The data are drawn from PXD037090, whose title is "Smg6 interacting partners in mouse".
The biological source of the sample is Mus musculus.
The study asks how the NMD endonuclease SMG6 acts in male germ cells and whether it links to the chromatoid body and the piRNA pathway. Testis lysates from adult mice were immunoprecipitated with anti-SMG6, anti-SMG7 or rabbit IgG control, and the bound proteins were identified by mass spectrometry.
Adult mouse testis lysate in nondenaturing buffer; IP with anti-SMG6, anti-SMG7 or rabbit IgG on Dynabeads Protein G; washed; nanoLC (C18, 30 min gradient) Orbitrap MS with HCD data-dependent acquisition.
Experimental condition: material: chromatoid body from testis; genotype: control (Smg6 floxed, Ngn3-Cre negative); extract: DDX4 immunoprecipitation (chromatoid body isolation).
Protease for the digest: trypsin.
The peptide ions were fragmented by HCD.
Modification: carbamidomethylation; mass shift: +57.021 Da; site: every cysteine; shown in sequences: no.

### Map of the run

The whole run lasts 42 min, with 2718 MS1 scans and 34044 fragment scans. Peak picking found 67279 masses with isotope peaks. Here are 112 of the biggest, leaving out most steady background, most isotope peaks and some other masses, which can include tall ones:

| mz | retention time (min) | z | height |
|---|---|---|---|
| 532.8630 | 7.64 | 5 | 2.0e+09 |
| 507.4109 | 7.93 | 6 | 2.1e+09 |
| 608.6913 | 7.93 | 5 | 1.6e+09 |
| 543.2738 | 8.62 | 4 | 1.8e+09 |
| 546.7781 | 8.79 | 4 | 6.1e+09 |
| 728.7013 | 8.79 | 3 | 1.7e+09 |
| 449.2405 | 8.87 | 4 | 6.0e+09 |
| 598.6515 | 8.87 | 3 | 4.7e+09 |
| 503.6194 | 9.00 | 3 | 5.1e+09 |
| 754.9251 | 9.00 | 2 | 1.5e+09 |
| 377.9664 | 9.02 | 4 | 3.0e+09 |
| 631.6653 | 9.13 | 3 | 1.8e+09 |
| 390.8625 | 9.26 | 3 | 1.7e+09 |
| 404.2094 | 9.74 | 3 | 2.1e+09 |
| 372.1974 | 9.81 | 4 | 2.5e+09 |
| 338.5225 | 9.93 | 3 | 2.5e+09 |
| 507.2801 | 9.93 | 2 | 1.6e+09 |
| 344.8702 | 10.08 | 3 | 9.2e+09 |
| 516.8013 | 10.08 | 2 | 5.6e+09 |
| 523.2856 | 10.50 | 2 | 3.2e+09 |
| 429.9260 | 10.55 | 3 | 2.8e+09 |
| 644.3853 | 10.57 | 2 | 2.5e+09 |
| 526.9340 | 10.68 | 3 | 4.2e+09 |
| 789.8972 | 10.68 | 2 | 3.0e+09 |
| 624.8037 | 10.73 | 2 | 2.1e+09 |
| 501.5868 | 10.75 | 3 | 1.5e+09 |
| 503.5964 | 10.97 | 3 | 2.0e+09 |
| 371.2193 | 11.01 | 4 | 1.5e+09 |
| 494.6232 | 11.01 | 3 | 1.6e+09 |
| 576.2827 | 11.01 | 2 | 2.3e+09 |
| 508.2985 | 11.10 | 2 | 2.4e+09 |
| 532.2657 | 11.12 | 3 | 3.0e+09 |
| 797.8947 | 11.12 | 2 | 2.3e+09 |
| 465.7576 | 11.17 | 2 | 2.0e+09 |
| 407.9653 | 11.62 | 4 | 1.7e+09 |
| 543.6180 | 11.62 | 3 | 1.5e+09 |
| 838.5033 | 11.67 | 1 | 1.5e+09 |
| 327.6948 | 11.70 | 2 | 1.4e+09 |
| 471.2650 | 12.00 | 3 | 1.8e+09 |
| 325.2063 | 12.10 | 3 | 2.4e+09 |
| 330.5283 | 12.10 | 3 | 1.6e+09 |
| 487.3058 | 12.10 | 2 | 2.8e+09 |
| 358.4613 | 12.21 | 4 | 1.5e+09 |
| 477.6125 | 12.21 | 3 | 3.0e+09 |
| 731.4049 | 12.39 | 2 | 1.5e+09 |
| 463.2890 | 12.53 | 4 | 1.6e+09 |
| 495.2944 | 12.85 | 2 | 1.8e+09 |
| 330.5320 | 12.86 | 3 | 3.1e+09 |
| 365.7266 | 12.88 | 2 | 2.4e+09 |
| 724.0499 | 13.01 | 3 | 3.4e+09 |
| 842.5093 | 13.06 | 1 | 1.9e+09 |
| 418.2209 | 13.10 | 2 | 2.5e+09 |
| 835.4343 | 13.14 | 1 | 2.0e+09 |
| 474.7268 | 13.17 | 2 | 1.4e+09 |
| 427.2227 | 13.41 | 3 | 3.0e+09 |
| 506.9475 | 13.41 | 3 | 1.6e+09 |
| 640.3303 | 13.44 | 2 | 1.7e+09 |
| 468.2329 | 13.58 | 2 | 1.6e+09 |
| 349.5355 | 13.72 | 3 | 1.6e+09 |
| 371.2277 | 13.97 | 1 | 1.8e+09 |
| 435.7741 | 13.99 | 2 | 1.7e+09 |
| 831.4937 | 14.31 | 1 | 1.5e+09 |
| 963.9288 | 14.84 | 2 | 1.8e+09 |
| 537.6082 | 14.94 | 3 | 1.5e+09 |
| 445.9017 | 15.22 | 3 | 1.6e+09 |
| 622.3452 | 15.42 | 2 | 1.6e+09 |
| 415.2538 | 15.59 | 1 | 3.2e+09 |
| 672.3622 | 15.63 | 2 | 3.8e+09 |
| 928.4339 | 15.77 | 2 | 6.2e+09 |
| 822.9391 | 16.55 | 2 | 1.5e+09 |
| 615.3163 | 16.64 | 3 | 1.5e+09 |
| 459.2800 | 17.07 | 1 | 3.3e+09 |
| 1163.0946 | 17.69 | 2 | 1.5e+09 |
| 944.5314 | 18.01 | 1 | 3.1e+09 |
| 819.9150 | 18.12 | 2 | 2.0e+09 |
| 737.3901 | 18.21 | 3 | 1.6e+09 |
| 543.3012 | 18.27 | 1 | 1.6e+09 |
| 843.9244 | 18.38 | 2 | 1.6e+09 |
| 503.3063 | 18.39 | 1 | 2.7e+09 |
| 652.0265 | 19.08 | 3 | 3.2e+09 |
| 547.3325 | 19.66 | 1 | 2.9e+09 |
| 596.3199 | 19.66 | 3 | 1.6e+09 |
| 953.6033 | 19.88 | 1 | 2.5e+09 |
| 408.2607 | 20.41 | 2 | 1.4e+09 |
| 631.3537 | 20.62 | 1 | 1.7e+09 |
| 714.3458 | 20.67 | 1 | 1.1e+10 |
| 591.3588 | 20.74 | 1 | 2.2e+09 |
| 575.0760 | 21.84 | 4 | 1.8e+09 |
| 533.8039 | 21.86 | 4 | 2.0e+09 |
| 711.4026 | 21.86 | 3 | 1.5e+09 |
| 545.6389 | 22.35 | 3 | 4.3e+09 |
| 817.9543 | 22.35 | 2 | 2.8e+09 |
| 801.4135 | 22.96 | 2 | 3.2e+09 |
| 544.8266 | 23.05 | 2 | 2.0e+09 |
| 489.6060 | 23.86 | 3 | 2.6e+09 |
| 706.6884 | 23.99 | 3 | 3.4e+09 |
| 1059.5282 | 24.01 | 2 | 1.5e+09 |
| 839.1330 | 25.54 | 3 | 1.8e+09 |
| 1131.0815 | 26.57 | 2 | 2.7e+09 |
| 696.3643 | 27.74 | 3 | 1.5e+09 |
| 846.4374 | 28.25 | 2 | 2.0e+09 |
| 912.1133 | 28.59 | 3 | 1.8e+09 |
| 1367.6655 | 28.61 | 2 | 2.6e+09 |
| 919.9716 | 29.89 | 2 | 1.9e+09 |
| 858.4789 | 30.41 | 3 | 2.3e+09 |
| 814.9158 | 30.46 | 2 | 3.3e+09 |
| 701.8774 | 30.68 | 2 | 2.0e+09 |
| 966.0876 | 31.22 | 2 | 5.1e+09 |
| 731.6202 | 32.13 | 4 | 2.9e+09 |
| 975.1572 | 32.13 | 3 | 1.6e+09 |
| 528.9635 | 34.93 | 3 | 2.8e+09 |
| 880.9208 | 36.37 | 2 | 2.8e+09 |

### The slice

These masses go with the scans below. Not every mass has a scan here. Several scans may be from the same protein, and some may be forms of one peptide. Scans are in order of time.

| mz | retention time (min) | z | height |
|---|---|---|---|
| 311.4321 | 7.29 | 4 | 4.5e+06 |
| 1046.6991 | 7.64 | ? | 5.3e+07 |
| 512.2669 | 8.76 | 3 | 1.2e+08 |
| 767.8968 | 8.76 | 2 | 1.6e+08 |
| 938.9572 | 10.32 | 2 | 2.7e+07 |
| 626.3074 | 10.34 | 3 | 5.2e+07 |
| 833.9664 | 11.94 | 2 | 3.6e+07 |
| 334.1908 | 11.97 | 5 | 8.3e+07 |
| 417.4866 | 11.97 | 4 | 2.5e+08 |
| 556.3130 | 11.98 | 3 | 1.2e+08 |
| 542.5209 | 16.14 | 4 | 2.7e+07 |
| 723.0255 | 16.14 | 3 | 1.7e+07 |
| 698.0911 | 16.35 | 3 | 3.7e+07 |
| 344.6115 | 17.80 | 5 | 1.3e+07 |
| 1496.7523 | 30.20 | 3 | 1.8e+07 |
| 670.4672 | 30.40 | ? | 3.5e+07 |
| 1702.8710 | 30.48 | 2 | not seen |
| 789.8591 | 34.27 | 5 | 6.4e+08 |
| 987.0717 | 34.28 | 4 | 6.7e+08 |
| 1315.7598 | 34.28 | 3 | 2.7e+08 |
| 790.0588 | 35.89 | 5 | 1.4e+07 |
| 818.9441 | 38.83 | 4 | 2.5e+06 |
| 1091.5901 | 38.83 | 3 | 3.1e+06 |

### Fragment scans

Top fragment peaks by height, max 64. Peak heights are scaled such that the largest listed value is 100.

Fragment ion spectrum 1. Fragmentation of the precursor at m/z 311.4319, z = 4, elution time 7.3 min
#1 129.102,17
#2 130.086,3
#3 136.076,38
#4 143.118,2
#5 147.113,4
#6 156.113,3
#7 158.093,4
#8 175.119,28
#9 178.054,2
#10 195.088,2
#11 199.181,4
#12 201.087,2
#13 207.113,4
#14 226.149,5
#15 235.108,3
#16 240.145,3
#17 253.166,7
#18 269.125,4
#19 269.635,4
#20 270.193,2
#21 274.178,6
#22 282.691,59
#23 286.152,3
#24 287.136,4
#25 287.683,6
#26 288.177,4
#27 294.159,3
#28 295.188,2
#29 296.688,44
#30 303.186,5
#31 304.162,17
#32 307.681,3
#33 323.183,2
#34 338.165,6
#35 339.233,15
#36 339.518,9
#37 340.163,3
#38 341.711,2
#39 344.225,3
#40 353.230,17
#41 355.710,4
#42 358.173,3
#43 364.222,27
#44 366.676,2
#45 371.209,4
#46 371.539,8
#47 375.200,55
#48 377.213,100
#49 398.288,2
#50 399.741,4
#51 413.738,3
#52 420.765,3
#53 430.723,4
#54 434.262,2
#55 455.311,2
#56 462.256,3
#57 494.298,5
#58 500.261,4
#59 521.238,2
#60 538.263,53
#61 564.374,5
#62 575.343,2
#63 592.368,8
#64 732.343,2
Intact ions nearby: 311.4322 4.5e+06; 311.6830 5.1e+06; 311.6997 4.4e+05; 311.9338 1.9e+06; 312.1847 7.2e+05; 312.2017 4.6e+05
Likeliest peptide: LLRKGHYAER (confidence 0.99)
From: Histone H2AX (H2ax, P27661)
Peak annotations: 377.213 = y(9) 3+, 375.200 = y(3), 538.263 = y(4), 136.076 = imm Y, 175.119 = y(1), 353.230 = b(6) 2+, 304.162 = y(2), 339.518 = y(8) 3+, 338.165 = y(5) 2+, 500.261 = y(8)-NH3 2+, 430.723 = y(7) 2+, 269.635 = y(4) 2+, 287.136 = y(2)-NH3, 158.093 = y(1)-NH3, 199.181 = a(2), 207.113 = internal-YA-CO, 358.173 = y(3)-NH3, 286.152 = y(2)-H2O, 235.108 = internal-YA, 344.225 = b(6)-H2O 2+, 195.088 = internal-GH, 521.238 = y(4)-NH3, 201.087 = internal-AE, 732.343 = y(6), 455.311 = internal-LRKG, 398.288 = internal-LRK, 323.183 = internal-KGH, 366.676 = y(6) 2+, 270.193 = internal-LR

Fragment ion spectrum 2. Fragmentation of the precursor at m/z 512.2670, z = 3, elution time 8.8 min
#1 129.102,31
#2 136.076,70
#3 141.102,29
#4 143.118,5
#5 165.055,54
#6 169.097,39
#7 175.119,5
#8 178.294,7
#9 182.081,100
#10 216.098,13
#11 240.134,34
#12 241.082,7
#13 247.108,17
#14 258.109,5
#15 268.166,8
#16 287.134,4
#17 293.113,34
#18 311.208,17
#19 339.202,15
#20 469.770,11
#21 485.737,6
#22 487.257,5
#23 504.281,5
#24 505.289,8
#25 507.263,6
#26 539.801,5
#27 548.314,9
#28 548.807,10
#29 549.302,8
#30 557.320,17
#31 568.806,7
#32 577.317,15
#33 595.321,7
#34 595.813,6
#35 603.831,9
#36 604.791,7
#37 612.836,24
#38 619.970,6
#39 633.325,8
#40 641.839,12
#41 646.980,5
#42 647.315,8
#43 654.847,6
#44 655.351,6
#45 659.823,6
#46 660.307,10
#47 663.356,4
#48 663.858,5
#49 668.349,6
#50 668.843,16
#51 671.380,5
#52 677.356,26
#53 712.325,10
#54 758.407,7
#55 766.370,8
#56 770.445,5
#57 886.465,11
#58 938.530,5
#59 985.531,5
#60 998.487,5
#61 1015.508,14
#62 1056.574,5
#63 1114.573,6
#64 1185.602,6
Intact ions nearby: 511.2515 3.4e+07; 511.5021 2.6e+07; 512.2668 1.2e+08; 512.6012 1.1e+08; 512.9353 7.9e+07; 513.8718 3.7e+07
Likeliest peptide: APAVGKKASQASQEY (confidence 0.99)
From: Histone H2AX (H2ax, P27661)
Peak annotations: 182.081 = y(1), 136.076 = imm Y, 169.097 = b(2), 240.134 = b(3), 293.113 = y(2)-H2O, 141.102 = a(2), 677.356 = b(14) 2+, 612.836 = b(13) 2+, 311.208 = a(4), 668.843 = b(14)-NH3 2+, 339.202 = b(4), 216.098 = internal-SQ, 469.770 = b(10) 2+, 548.807 = b(12) 2+, 603.831 = b(13)-H2O 2+, 505.289 = b(11) 2+, 268.166 = internal-PAV, 668.349 = b(14)-H2O 2+, 938.530 = b(10), 539.801 = b(12)-H2O 2+, 258.109 = internal-QE, 287.134 = internal-ASQ

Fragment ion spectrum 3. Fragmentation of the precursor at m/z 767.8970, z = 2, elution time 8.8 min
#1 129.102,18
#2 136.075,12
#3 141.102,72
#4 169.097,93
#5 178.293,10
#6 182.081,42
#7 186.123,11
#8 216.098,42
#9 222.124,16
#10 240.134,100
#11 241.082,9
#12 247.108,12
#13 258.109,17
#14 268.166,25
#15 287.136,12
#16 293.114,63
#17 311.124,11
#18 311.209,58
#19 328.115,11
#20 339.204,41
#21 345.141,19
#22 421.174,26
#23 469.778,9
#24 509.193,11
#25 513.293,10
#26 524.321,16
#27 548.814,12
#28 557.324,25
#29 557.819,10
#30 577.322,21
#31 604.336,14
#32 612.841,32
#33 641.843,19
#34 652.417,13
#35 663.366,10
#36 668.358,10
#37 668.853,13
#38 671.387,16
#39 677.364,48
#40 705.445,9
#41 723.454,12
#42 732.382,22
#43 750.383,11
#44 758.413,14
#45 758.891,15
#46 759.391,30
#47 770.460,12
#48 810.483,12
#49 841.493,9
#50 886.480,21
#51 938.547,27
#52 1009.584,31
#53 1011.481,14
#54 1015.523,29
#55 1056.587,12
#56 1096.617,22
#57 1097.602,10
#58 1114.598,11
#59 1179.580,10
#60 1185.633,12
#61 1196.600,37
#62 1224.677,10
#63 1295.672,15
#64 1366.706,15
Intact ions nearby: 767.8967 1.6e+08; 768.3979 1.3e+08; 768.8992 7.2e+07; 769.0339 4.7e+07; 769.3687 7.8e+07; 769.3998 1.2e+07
Same neutral mass as scan 2, at another charge and at about the same time. Recurring here: that scan's b(3), b(4), b(10), b(10) 2+, b(12) 2+, b(13) 2+, b(14) 2+ and y(1).
Likeliest peptide: APAVGKKASQASQEY (confidence 0.99)
From: Histone H2AX (H2ax, P27661)
Peak annotations: 240.134 = b(3), 169.097 = b(2), 141.102 = a(2), 293.114 = y(2)-H2O, 311.209 = a(4), 677.364 = b(14) 2+, 216.098 = internal-SQ, 182.081 = y(1), 339.204 = b(4), 1196.600 = y(11), 612.841 = b(13) 2+, 1009.584 = b(11), 759.391 = p-NH3 2+, 938.547 = b(10), 421.174 = y(3)-H2O, 268.166 = internal-PAV, 732.382 = y(14) 2+, 1096.617 = b(12), 345.141 = internal-SQE, 258.109 = internal-QE, 222.124 = b(3)-H2O, 524.321 = b(6), 1295.672 = y(12), 1366.706 = y(13), 758.891 = p-H2O 2+, 604.336 = b(13)-NH3 2+, 1011.481 = y(9), 668.853 = b(14)-NH3 2+, 652.417 = b(7), 810.483 = b(9), 723.454 = b(8), 287.136 = internal-ASQ, 548.814 = b(12) 2+, 136.075 = imm Y, 509.193 = y(4)-NH3, 186.123 = internal-GK, 311.124 = y(2), 1224.677 = b(13), 1179.580 = y(11)-NH3, 668.358 = b(14)-H2O 2+, 469.778 = b(10) 2+, 705.445 = b(8)-H2O

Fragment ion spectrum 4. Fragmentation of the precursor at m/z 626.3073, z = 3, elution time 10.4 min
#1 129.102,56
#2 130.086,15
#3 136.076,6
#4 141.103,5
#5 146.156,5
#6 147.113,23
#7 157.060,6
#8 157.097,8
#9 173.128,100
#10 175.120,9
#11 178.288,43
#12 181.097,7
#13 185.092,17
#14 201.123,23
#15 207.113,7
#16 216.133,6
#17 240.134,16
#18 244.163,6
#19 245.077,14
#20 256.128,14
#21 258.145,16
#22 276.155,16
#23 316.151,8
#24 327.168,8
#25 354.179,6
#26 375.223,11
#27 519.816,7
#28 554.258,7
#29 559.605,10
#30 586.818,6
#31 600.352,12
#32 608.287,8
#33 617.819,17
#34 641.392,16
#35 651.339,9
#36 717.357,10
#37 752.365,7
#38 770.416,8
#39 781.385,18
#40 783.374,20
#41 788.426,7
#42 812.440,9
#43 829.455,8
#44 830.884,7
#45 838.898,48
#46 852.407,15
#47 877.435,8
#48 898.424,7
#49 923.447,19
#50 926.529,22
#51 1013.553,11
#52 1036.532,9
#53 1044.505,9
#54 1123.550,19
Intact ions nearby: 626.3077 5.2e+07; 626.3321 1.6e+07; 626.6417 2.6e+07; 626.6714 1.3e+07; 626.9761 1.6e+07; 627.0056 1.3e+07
Likeliest peptide: SLDEMEKQQREQVEK (confidence 0.99)
From: Splicing factor, proline- and glutamine-rich (Sfpq, Q8VIJ6)
Peak annotations: 173.128 = a(2), 129.102 = y(1)-H2O, 838.898 = y(13) 2+, 147.113 = y(1), 201.123 = b(2), 781.385 = y(12) 2+, 258.145 = y(2)-H2O, 276.155 = y(2), 130.086 = y(1)-NH3, 375.223 = y(3), 559.605 = y(13) 3+, 651.339 = y(10) 2+, 770.416 = y(6)-H2O, 316.151 = b(3), 788.426 = y(6), 586.818 = y(9) 2+

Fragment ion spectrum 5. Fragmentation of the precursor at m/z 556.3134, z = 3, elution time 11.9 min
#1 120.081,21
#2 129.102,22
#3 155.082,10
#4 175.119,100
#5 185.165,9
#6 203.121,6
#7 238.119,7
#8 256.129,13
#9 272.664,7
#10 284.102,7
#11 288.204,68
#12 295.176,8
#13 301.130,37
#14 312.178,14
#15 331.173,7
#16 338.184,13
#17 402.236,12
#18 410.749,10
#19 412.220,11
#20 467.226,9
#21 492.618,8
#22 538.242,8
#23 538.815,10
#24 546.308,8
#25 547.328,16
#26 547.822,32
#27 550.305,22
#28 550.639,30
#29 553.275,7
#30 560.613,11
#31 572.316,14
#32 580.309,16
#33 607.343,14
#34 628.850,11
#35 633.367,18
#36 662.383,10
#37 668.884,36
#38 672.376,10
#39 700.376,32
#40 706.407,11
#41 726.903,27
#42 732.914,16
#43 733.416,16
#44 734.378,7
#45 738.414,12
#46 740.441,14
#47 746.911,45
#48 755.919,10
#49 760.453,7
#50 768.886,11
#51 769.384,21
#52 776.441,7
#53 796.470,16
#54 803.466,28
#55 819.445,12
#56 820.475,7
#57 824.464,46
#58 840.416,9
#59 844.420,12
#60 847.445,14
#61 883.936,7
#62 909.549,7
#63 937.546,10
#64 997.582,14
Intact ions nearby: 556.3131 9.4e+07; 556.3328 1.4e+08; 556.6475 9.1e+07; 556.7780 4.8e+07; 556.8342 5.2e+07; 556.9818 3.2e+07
Likeliest peptide: SSRAGLQFPVGRVHR (confidence 0.99)
From: Histone H2AX (H2ax, P27661) (or a close relative)
Peak annotations: 175.119 = y(1), 746.911 = b(14) 2+, 668.884 = y(12) 2+, 700.376 = b(7), 550.639 = p-NH3 3+, 803.466 = y(7)-NH3, 550.305 = p-H2O 3+, 120.081 = imm F, 633.367 = y(11) 2+, 312.178 = y(2), 847.445 = b(8), 607.343 = y(5)-NH3, 572.316 = b(6), 402.236 = y(7)-NH3 2+, 819.445 = a(8), 738.414 = y(13)-NH3 2+, 628.850 = b(12) 2+, 706.407 = y(6)-NH3, 410.749 = y(7) 2+, 672.376 = a(7), 331.173 = b(3)

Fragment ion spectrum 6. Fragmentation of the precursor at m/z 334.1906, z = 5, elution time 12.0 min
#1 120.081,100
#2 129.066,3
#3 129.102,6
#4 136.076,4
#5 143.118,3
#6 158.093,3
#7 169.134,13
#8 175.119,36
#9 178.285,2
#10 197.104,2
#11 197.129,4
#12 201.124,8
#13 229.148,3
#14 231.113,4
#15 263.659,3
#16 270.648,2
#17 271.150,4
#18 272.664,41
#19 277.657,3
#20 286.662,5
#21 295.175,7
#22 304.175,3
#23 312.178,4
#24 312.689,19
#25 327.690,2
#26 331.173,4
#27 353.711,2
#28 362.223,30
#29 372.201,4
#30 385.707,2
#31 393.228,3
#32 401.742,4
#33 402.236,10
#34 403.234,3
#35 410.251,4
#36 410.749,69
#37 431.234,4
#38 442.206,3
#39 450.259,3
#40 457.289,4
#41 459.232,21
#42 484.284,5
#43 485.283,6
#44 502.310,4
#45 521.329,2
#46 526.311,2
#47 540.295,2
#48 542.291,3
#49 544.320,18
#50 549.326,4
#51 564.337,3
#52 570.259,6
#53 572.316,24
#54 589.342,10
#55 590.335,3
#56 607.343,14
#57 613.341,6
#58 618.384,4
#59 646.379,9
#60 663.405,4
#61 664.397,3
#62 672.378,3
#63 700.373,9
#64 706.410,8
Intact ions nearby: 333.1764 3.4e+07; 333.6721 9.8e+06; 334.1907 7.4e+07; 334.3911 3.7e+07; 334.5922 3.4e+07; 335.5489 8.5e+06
The same neutral mass as scan 5, in a different charge state and at about the same time. The peaks in common include that scan's b(3), b(6), b(7), y(1), y(2) and y(7) 2+.
Likeliest peptide: SSRAGLQFPVGRVHR (confidence 0.99)
From: Histone H2AX (H2ax, P27661) (or a close relative)
Peak annotations: 120.081 = imm F, 410.749 = y(7) 2+, 175.119 = y(1), 362.223 = y(6) 2+, 572.316 = b(6), 459.232 = b(5), 312.689 = y(5) 2+, 544.320 = a(6), 607.343 = y(5)-NH3, 169.134 = internal-PV-CO, 402.236 = y(7)-NH3 2+, 700.373 = b(7), 646.379 = internal-PVGRVH, 706.410 = y(6)-NH3, 484.284 = y(8) 2+, 286.662 = b(6) 2+, 431.234 = a(5), 372.201 = internal-SRAG, 331.173 = b(3), 312.178 = y(2), 197.129 = internal-PV, 410.251 = internal-PVGR, 158.093 = y(1)-NH3, 672.378 = a(7), 277.657 = b(6)-H2O 2+, 129.066 = internal-AG, 442.206 = b(5)-NH3, 304.175 = y(5)-NH3 2+, 450.259 = internal-GRVH, 353.711 = y(6)-NH3 2+

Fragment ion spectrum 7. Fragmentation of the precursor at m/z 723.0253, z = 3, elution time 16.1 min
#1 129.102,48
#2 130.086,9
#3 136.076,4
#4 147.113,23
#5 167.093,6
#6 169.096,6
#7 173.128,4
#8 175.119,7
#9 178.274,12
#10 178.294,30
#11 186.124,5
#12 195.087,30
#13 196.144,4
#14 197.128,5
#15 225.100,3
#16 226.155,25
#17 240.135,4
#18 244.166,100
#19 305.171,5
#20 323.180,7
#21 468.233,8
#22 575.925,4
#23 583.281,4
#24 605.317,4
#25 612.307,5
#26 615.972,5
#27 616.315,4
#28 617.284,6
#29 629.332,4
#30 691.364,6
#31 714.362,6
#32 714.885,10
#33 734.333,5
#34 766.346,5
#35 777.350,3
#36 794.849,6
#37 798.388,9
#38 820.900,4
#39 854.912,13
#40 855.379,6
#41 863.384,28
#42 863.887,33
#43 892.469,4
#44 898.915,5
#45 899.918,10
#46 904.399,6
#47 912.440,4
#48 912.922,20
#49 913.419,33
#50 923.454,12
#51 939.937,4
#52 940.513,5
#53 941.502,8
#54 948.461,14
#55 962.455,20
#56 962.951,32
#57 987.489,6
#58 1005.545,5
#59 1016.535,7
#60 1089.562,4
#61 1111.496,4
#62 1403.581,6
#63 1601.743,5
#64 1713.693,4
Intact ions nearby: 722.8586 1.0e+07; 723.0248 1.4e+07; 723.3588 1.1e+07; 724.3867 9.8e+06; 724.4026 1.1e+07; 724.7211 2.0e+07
Likeliest peptide: HGKYMACCLLYRGDVVPK (confidence 0.90)
From: Tubulin alpha-1A chain (Tuba1a, P68369) (or a close relative)
Peak annotations: 244.166 = y(2), 129.102 = y(1)-H2O, 863.887 = b(14) 2+ iso1, 913.419 = b(15) 2+ iso1, 962.951 = b(16) 2+ iso1, 195.087 = b(2), 863.384 = b(14) 2+, 226.155 = y(2)-H2O, 147.113 = y(1), 962.455 = b(16) 2+, 912.922 = b(15) 2+, 130.086 = y(1)-NH3, 468.233 = b(4)-H2O, 323.180 = b(3), 617.284 = b(5), 904.399 = b(15)-NH3 2+, 167.093 = a(2), 305.171 = b(3)-H2O, 136.076 = imm Y

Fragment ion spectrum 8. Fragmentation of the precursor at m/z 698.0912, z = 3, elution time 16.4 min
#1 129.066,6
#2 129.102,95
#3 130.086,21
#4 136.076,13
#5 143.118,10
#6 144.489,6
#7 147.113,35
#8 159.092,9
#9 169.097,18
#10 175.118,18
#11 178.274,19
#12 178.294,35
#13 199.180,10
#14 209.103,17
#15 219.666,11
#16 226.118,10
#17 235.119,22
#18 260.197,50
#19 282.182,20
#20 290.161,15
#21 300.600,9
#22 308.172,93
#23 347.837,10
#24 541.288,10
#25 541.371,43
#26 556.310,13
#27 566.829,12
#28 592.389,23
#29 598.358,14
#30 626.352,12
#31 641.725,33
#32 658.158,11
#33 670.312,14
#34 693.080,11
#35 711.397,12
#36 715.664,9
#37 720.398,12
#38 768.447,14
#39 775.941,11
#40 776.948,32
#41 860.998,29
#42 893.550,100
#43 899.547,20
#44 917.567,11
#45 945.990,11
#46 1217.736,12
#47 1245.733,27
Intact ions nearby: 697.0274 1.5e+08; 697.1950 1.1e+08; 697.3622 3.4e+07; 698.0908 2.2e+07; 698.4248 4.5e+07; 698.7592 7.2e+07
Likeliest peptide: not identified

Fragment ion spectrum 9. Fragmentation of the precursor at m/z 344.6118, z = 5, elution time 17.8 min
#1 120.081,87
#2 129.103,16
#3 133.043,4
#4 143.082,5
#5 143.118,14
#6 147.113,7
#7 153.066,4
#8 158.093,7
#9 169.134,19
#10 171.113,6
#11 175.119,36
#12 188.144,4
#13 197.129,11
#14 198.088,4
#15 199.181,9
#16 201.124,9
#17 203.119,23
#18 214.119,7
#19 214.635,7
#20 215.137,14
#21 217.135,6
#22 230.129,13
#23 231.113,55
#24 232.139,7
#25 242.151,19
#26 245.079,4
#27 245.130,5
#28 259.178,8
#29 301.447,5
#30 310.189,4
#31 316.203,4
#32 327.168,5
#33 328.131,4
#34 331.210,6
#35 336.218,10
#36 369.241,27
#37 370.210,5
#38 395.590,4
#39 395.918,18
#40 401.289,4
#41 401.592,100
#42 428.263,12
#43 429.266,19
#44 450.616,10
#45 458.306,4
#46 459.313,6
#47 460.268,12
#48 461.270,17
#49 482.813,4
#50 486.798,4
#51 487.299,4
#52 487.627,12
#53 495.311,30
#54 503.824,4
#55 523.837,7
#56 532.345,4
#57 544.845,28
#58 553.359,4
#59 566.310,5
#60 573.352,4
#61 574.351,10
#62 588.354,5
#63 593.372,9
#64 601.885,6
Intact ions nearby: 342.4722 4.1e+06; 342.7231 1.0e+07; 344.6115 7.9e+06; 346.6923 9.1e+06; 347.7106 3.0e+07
Likeliest peptide: AGLQFPVGRVHRLLR (confidence 0.99)
From: Histone H2AX (H2ax, P27661) (or a close relative)
Peak annotations: 401.592 = y(10) 3+, 120.081 = imm F, 175.119 = y(1), 495.311 = y(8)-NH3 2+, 544.845 = y(9)-NH3 2+, 369.241 = y(9) 3+, 242.151 = b(3), 169.134 = internal-PV-CO, 143.118 = internal-GL-CO, 197.129 = internal-PV, 450.616 = y(11) 3+, 336.218 = y(8) 3+, 593.372 = y(10)-NH3 2+, 158.093 = y(1)-NH3, 217.135 = internal-FP-CO, 601.885 = y(10) 2+, 171.113 = internal-GL, 245.130 = internal-FP, 370.210 = b(4), 553.359 = y(9) 2+, 401.289 = y(3), 503.824 = y(8) 2+

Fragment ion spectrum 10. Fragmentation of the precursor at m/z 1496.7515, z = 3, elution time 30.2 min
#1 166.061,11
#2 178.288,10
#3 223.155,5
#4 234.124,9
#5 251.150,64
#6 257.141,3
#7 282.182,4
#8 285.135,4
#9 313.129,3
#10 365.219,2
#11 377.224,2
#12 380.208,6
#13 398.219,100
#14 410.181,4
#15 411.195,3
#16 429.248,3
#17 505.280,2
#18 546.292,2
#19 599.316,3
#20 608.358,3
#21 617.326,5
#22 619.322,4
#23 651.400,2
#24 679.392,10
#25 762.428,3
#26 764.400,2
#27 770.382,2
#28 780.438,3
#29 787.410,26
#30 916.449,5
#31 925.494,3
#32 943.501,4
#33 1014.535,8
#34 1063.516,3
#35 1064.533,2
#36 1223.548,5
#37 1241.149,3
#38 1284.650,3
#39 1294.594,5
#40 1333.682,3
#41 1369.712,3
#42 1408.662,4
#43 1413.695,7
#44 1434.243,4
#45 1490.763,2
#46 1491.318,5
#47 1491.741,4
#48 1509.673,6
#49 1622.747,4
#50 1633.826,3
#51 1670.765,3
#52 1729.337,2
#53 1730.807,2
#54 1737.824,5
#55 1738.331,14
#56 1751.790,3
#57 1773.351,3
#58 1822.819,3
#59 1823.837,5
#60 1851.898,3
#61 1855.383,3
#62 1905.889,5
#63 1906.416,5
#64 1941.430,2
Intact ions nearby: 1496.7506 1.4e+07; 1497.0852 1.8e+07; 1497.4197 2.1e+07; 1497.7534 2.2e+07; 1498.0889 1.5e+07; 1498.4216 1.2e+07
Likeliest peptide: IHFPLATYAPVISAEKAYHEQLSVAEITNACFEPANQMVK (confidence 0.99)
From: Tubulin alpha-1A chain (Tuba1a, P68369) (or a close relative)
Peak annotations: 398.219 = b(3), 251.150 = b(2), 787.410 = y(7), 1738.331 = y(31) 2+ iso1, 679.392 = b(6), 1014.535 = b(9), 380.208 = b(3)-H2O, 1509.673 = y(13), 1294.594 = y(11), 617.326 = internal-PLATYA, 1223.548 = y(10), 916.449 = y(8), 1823.837 = y(16) iso1, 1737.824 = y(31) 2+, 223.155 = a(2), 285.135 = internal-HF, 943.501 = b(8), 1408.662 = y(12), 619.322 = y(5), 282.182 = internal-PLA, 1622.747 = y(14), 780.438 = b(7), 411.195 = internal-PANQ, 608.358 = b(5), 1333.682 = b(24) 2+, 1773.351 = y(32) 2+, 257.141 = internal-HF-CO, 925.494 = b(8)-H2O, 429.248 = internal-FPLA, 1822.819 = y(16), 1063.516 = y(9), 1751.790 = y(15), 762.428 = b(7)-H2O, 377.224 = y(3), 1490.763 = p-H2O 3+, 505.280 = y(4), 1729.337 = y(31)-NH3 2+, 546.292 = internal-PLATY, 770.382 = y(7)-NH3

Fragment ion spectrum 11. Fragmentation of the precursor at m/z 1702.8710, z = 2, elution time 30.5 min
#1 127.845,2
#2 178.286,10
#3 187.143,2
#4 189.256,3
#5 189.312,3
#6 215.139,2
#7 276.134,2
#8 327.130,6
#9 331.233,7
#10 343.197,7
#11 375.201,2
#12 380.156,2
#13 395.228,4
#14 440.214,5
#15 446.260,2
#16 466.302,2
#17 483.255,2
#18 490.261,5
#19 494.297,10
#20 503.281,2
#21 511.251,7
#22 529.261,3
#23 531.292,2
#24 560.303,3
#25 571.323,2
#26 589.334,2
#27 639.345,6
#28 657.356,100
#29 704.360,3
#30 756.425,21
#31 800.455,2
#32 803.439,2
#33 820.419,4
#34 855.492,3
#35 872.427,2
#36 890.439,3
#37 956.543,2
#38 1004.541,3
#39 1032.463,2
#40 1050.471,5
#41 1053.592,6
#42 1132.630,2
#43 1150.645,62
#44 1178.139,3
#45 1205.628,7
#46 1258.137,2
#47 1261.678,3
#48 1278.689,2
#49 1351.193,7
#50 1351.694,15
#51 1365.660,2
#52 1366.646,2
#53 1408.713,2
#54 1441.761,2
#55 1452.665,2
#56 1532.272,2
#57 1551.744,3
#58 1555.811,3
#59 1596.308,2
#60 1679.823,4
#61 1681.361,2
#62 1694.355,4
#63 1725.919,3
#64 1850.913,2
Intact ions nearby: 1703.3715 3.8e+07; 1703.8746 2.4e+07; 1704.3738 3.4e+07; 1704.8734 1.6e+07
Likeliest peptide: TIQFVDWCPTGFKVGINYQPPTVVPGGDLAK (confidence 0.99)
From: Tubulin alpha-1A chain (Tuba1a, P68369) (or a close relative)
Peak annotations: 657.356 = y(7), 1150.645 = y(12), 756.425 = y(8), 1351.694 = y(25) 2+ iso1, 494.297 = internal-PPTVV, 343.197 = b(3), 331.233 = y(3), 511.251 = internal-PGGDLA, 1351.193 = y(25) 2+, 639.345 = y(7)-H2O, 1053.592 = y(11), 327.130 = internal-PGGD, 490.261 = b(4), 440.214 = internal-PGGDL, 1050.471 = b(8), 1694.355 = p-NH3 2+, 395.228 = internal-PPTV, 1679.823 = b(14), 704.360 = b(6), 1555.811 = y(15), 1261.678 = y(13)-NH3, 1725.919 = y(17), 890.439 = b(7), 855.492 = y(9), 1178.139 = y(23) 2+, 560.303 = y(6), 589.334 = b(5), 375.201 = internal-QFV, 1132.630 = y(12)-H2O, 276.134 = internal-QF, 571.323 = b(5)-H2O, 503.281 = y(5), 1408.713 = y(26) 2+, 872.427 = b(7)-H2O, 531.292 = internal-PTGFK, 1441.761 = y(14), 956.543 = y(10), 187.143 = a(2), 1032.463 = b(8)-H2O, 1452.665 = b(12), 215.139 = b(2), 446.260 = y(4)

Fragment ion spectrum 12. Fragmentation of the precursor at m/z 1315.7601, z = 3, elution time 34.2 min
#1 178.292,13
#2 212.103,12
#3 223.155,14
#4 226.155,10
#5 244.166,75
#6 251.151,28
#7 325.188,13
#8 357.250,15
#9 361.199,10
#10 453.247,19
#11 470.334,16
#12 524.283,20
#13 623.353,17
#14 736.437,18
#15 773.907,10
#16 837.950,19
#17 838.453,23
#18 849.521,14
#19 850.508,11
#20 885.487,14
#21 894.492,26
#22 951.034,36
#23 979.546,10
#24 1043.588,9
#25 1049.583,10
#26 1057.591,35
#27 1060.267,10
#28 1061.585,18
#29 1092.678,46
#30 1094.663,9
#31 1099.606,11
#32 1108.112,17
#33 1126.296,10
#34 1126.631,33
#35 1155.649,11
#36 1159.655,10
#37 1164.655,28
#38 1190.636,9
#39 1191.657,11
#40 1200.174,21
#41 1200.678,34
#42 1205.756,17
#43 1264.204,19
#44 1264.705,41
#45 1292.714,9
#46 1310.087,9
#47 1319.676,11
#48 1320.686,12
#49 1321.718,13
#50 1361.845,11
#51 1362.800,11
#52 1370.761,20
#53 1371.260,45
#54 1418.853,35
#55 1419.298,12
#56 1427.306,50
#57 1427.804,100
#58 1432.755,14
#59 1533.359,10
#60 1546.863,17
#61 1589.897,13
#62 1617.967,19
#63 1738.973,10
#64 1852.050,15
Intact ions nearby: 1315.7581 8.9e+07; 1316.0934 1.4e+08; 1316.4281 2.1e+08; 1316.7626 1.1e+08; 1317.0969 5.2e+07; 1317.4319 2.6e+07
Likeliest peptide: HLQLAIRNDEELNKLLGGVTIAQGGVLPNIQAVLLPK (confidence 0.99)
From: Histone H2AX (H2ax, P27661)
Peak annotations: 1427.804 = b(27) 2+ iso1, 244.166 = y(2), 1427.306 = b(27) 2+, 1092.678 = y(10), 1371.260 = b(26) 2+ iso1, 1264.705 = b(23) 2+ iso1, 951.034 = b(16) 2+, 1057.591 = b(19) 2+, 1200.678 = b(22) 2+ iso1, 251.151 = b(2), 1164.655 = b(21) 2+, 894.492 = b(15) 2+, 838.453 = b(14) 2+ iso1, 1200.174 = b(22) 2+, 1370.761 = b(26) 2+, 524.283 = internal-PNIQA, 1617.967 = y(16), 837.950 = b(14) 2+, 453.247 = internal-PNIQ, 1264.204 = b(23) 2+, 1061.585 = b(9), 623.353 = internal-PNIQAV, 1108.112 = b(20) 2+, 1205.756 = y(11), 470.334 = y(4), 357.250 = y(3), 885.487 = b(15)-H2O 2+, 1432.755 = b(12), 223.155 = a(2), 325.188 = internal-LPN, 212.103 = internal-PN, 1320.686 = b(11) iso1, 1319.676 = b(11), 1099.606 = b(20)-NH3 2+, 1191.657 = b(22)-NH3 2+, 1361.845 = y(13), 1155.649 = b(21)-H2O 2+, 979.546 = b(17) 2+, 361.199 = b(3)-H2O, 773.907 = b(13) 2+, 226.155 = y(2)-H2O, 1190.636 = b(10), 1292.714 = b(24) 2+, 1310.087 = p-NH3 3+

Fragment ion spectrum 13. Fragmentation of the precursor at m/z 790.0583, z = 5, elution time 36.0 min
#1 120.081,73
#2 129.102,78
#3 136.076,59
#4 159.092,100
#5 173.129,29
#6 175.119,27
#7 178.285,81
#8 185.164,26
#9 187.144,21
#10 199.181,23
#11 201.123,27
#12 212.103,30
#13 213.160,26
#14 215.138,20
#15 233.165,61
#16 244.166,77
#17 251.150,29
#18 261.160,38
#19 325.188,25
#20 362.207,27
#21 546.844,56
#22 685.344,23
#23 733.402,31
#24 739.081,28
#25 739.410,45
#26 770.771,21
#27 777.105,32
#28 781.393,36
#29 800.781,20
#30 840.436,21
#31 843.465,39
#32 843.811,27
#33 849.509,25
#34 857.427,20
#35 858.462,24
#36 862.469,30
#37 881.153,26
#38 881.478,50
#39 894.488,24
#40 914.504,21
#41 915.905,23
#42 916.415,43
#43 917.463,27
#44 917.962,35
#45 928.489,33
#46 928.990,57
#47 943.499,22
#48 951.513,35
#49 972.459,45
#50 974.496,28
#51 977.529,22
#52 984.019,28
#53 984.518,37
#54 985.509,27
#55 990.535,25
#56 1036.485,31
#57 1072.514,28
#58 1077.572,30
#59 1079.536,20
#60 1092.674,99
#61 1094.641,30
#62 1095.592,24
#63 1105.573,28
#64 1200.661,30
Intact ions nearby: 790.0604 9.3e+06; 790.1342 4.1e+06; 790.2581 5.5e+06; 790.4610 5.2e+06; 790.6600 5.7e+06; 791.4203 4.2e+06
Likeliest peptide: no peptide assigned

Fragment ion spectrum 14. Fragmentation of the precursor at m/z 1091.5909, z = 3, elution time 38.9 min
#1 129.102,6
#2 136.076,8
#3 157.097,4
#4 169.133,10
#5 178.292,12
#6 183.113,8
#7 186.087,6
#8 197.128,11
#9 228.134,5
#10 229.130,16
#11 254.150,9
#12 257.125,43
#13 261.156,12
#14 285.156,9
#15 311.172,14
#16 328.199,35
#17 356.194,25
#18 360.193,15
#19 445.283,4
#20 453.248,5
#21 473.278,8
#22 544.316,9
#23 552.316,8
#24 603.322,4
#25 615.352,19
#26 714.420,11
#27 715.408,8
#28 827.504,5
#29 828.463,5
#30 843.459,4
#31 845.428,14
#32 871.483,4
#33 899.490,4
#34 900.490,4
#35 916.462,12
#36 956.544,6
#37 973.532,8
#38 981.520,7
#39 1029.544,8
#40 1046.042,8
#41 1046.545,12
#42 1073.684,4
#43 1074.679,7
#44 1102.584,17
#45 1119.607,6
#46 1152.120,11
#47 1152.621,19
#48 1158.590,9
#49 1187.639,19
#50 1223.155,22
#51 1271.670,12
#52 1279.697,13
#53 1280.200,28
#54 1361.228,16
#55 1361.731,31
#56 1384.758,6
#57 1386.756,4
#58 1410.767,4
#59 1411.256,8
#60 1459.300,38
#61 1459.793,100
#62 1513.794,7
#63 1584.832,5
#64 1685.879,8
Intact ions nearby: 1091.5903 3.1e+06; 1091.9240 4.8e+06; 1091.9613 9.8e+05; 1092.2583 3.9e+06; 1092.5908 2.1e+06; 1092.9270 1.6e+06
Likeliest peptide: VGAGAPVYLAAVLEYLTAEILELAGNAARDNK (confidence 0.99)
From: Histone H2AX (H2ax, P27661) (or a close relative)
Peak annotations: 1459.793 = y(27) 2+ iso1, 257.125 = internal-NAA, 1459.300 = y(27) 2+, 328.199 = a(5), 1361.731 = y(25) 2+ iso1, 1280.200 = y(24) 2+ iso1, 356.194 = b(5), 1223.155 = y(23) 2+, 1152.621 = y(21) 2+ iso1, 1187.639 = y(22) 2+, 615.352 = internal-PVYLAA, 1102.584 = y(20) 2+, 1361.228 = y(25) 2+, 360.193 = internal-PVY, 845.428 = y(8), 1279.697 = y(24) 2+, 916.462 = y(9), 1046.545 = y(19) 2+ iso1, 1271.670 = y(12), 261.156 = y(2), 1152.120 = y(21) 2+, 197.128 = internal-PV, 169.133 = internal-PV-CO, 544.316 = internal-PVYLA, 1158.590 = y(11), 285.156 = b(4), 1046.042 = y(19) 2+, 1029.544 = y(10), 473.278 = internal-PVYL, 1685.879 = y(16), 136.076 = imm Y, 552.316 = b(7), 1513.794 = y(14), 981.520 = y(18) 2+, 1384.758 = y(13), 186.087 = internal-NA, 129.102 = a(2), 1584.832 = y(15), 828.463 = b(9), 228.134 = b(3), 453.248 = b(6), 157.097 = b(2), 1410.767 = y(26) 2+, 603.322 = y(5)

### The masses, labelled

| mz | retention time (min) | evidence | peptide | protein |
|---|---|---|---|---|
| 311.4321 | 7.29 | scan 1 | LLRKGHYAER | H2ax |
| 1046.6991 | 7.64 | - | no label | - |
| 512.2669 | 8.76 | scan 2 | APAVGKKASQASQEY | H2ax |
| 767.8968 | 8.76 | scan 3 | APAVGKKASQASQEY | H2ax |
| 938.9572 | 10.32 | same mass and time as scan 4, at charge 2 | SLDEMEKQQREQVEK | Sfpq |
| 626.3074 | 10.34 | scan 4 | SLDEMEKQQREQVEK | Sfpq |
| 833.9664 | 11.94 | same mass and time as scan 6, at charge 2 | SSRAGLQFPVGRVHR | H2ax (or a close relative) |
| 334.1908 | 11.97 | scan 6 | SSRAGLQFPVGRVHR | H2ax (or a close relative) |
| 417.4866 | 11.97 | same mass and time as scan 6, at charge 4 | SSRAGLQFPVGRVHR | H2ax (or a close relative) |
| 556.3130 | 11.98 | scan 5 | SSRAGLQFPVGRVHR | H2ax (or a close relative) |
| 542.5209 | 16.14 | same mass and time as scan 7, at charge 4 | HGKYMACCLLYRGDVVPK | Tuba1a (or a close relative) |
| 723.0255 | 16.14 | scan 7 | HGKYMACCLLYRGDVVPK | Tuba1a (or a close relative) |
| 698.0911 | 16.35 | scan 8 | no label | - |
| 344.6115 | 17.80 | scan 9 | AGLQFPVGRVHRLLR | H2ax (or a close relative) |
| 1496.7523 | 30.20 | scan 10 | IHFPLATYAPVISAEKAYHEQLSVAEITNACFEPANQMVK | Tuba1a (or a close relative) |
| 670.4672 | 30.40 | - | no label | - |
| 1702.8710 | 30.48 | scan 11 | TIQFVDWCPTGFKVGINYQPPTVVPGGDLAK | Tuba1a (or a close relative) |
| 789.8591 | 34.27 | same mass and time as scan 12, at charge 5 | HLQLAIRNDEELNKLLGGVTIAQGGVLPNIQAVLLPK | H2ax |
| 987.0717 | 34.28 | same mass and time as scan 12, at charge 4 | HLQLAIRNDEELNKLLGGVTIAQGGVLPNIQAVLLPK | H2ax |
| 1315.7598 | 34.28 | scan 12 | HLQLAIRNDEELNKLLGGVTIAQGGVLPNIQAVLLPK | H2ax |
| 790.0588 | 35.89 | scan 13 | no label | - |
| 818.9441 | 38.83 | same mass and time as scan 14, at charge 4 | VGAGAPVYLAAVLEYLTAEILELAGNAARDNK | H2ax (or a close relative) |
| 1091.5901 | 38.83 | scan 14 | VGAGAPVYLAAVLEYLTAEILELAGNAARDNK | H2ax (or a close relative) |

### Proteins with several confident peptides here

- Scans 1, 2, 3, 5, 6, 9, 12 and 14: 6 peptides of Histone H2AX (H2ax, P27661). These scans cover residues 19-75, 83-119 and 129-143 of its 143 residues. 3 of the peptides could also come from a close relative.
- Scans 7, 10 and 11: 3 peptides of Tubulin alpha-1A chain (Tuba1a, P68369). These scans cover residues 265-304, 309-326 and 340-370 of its 451 residues. Each could also come from a close relative.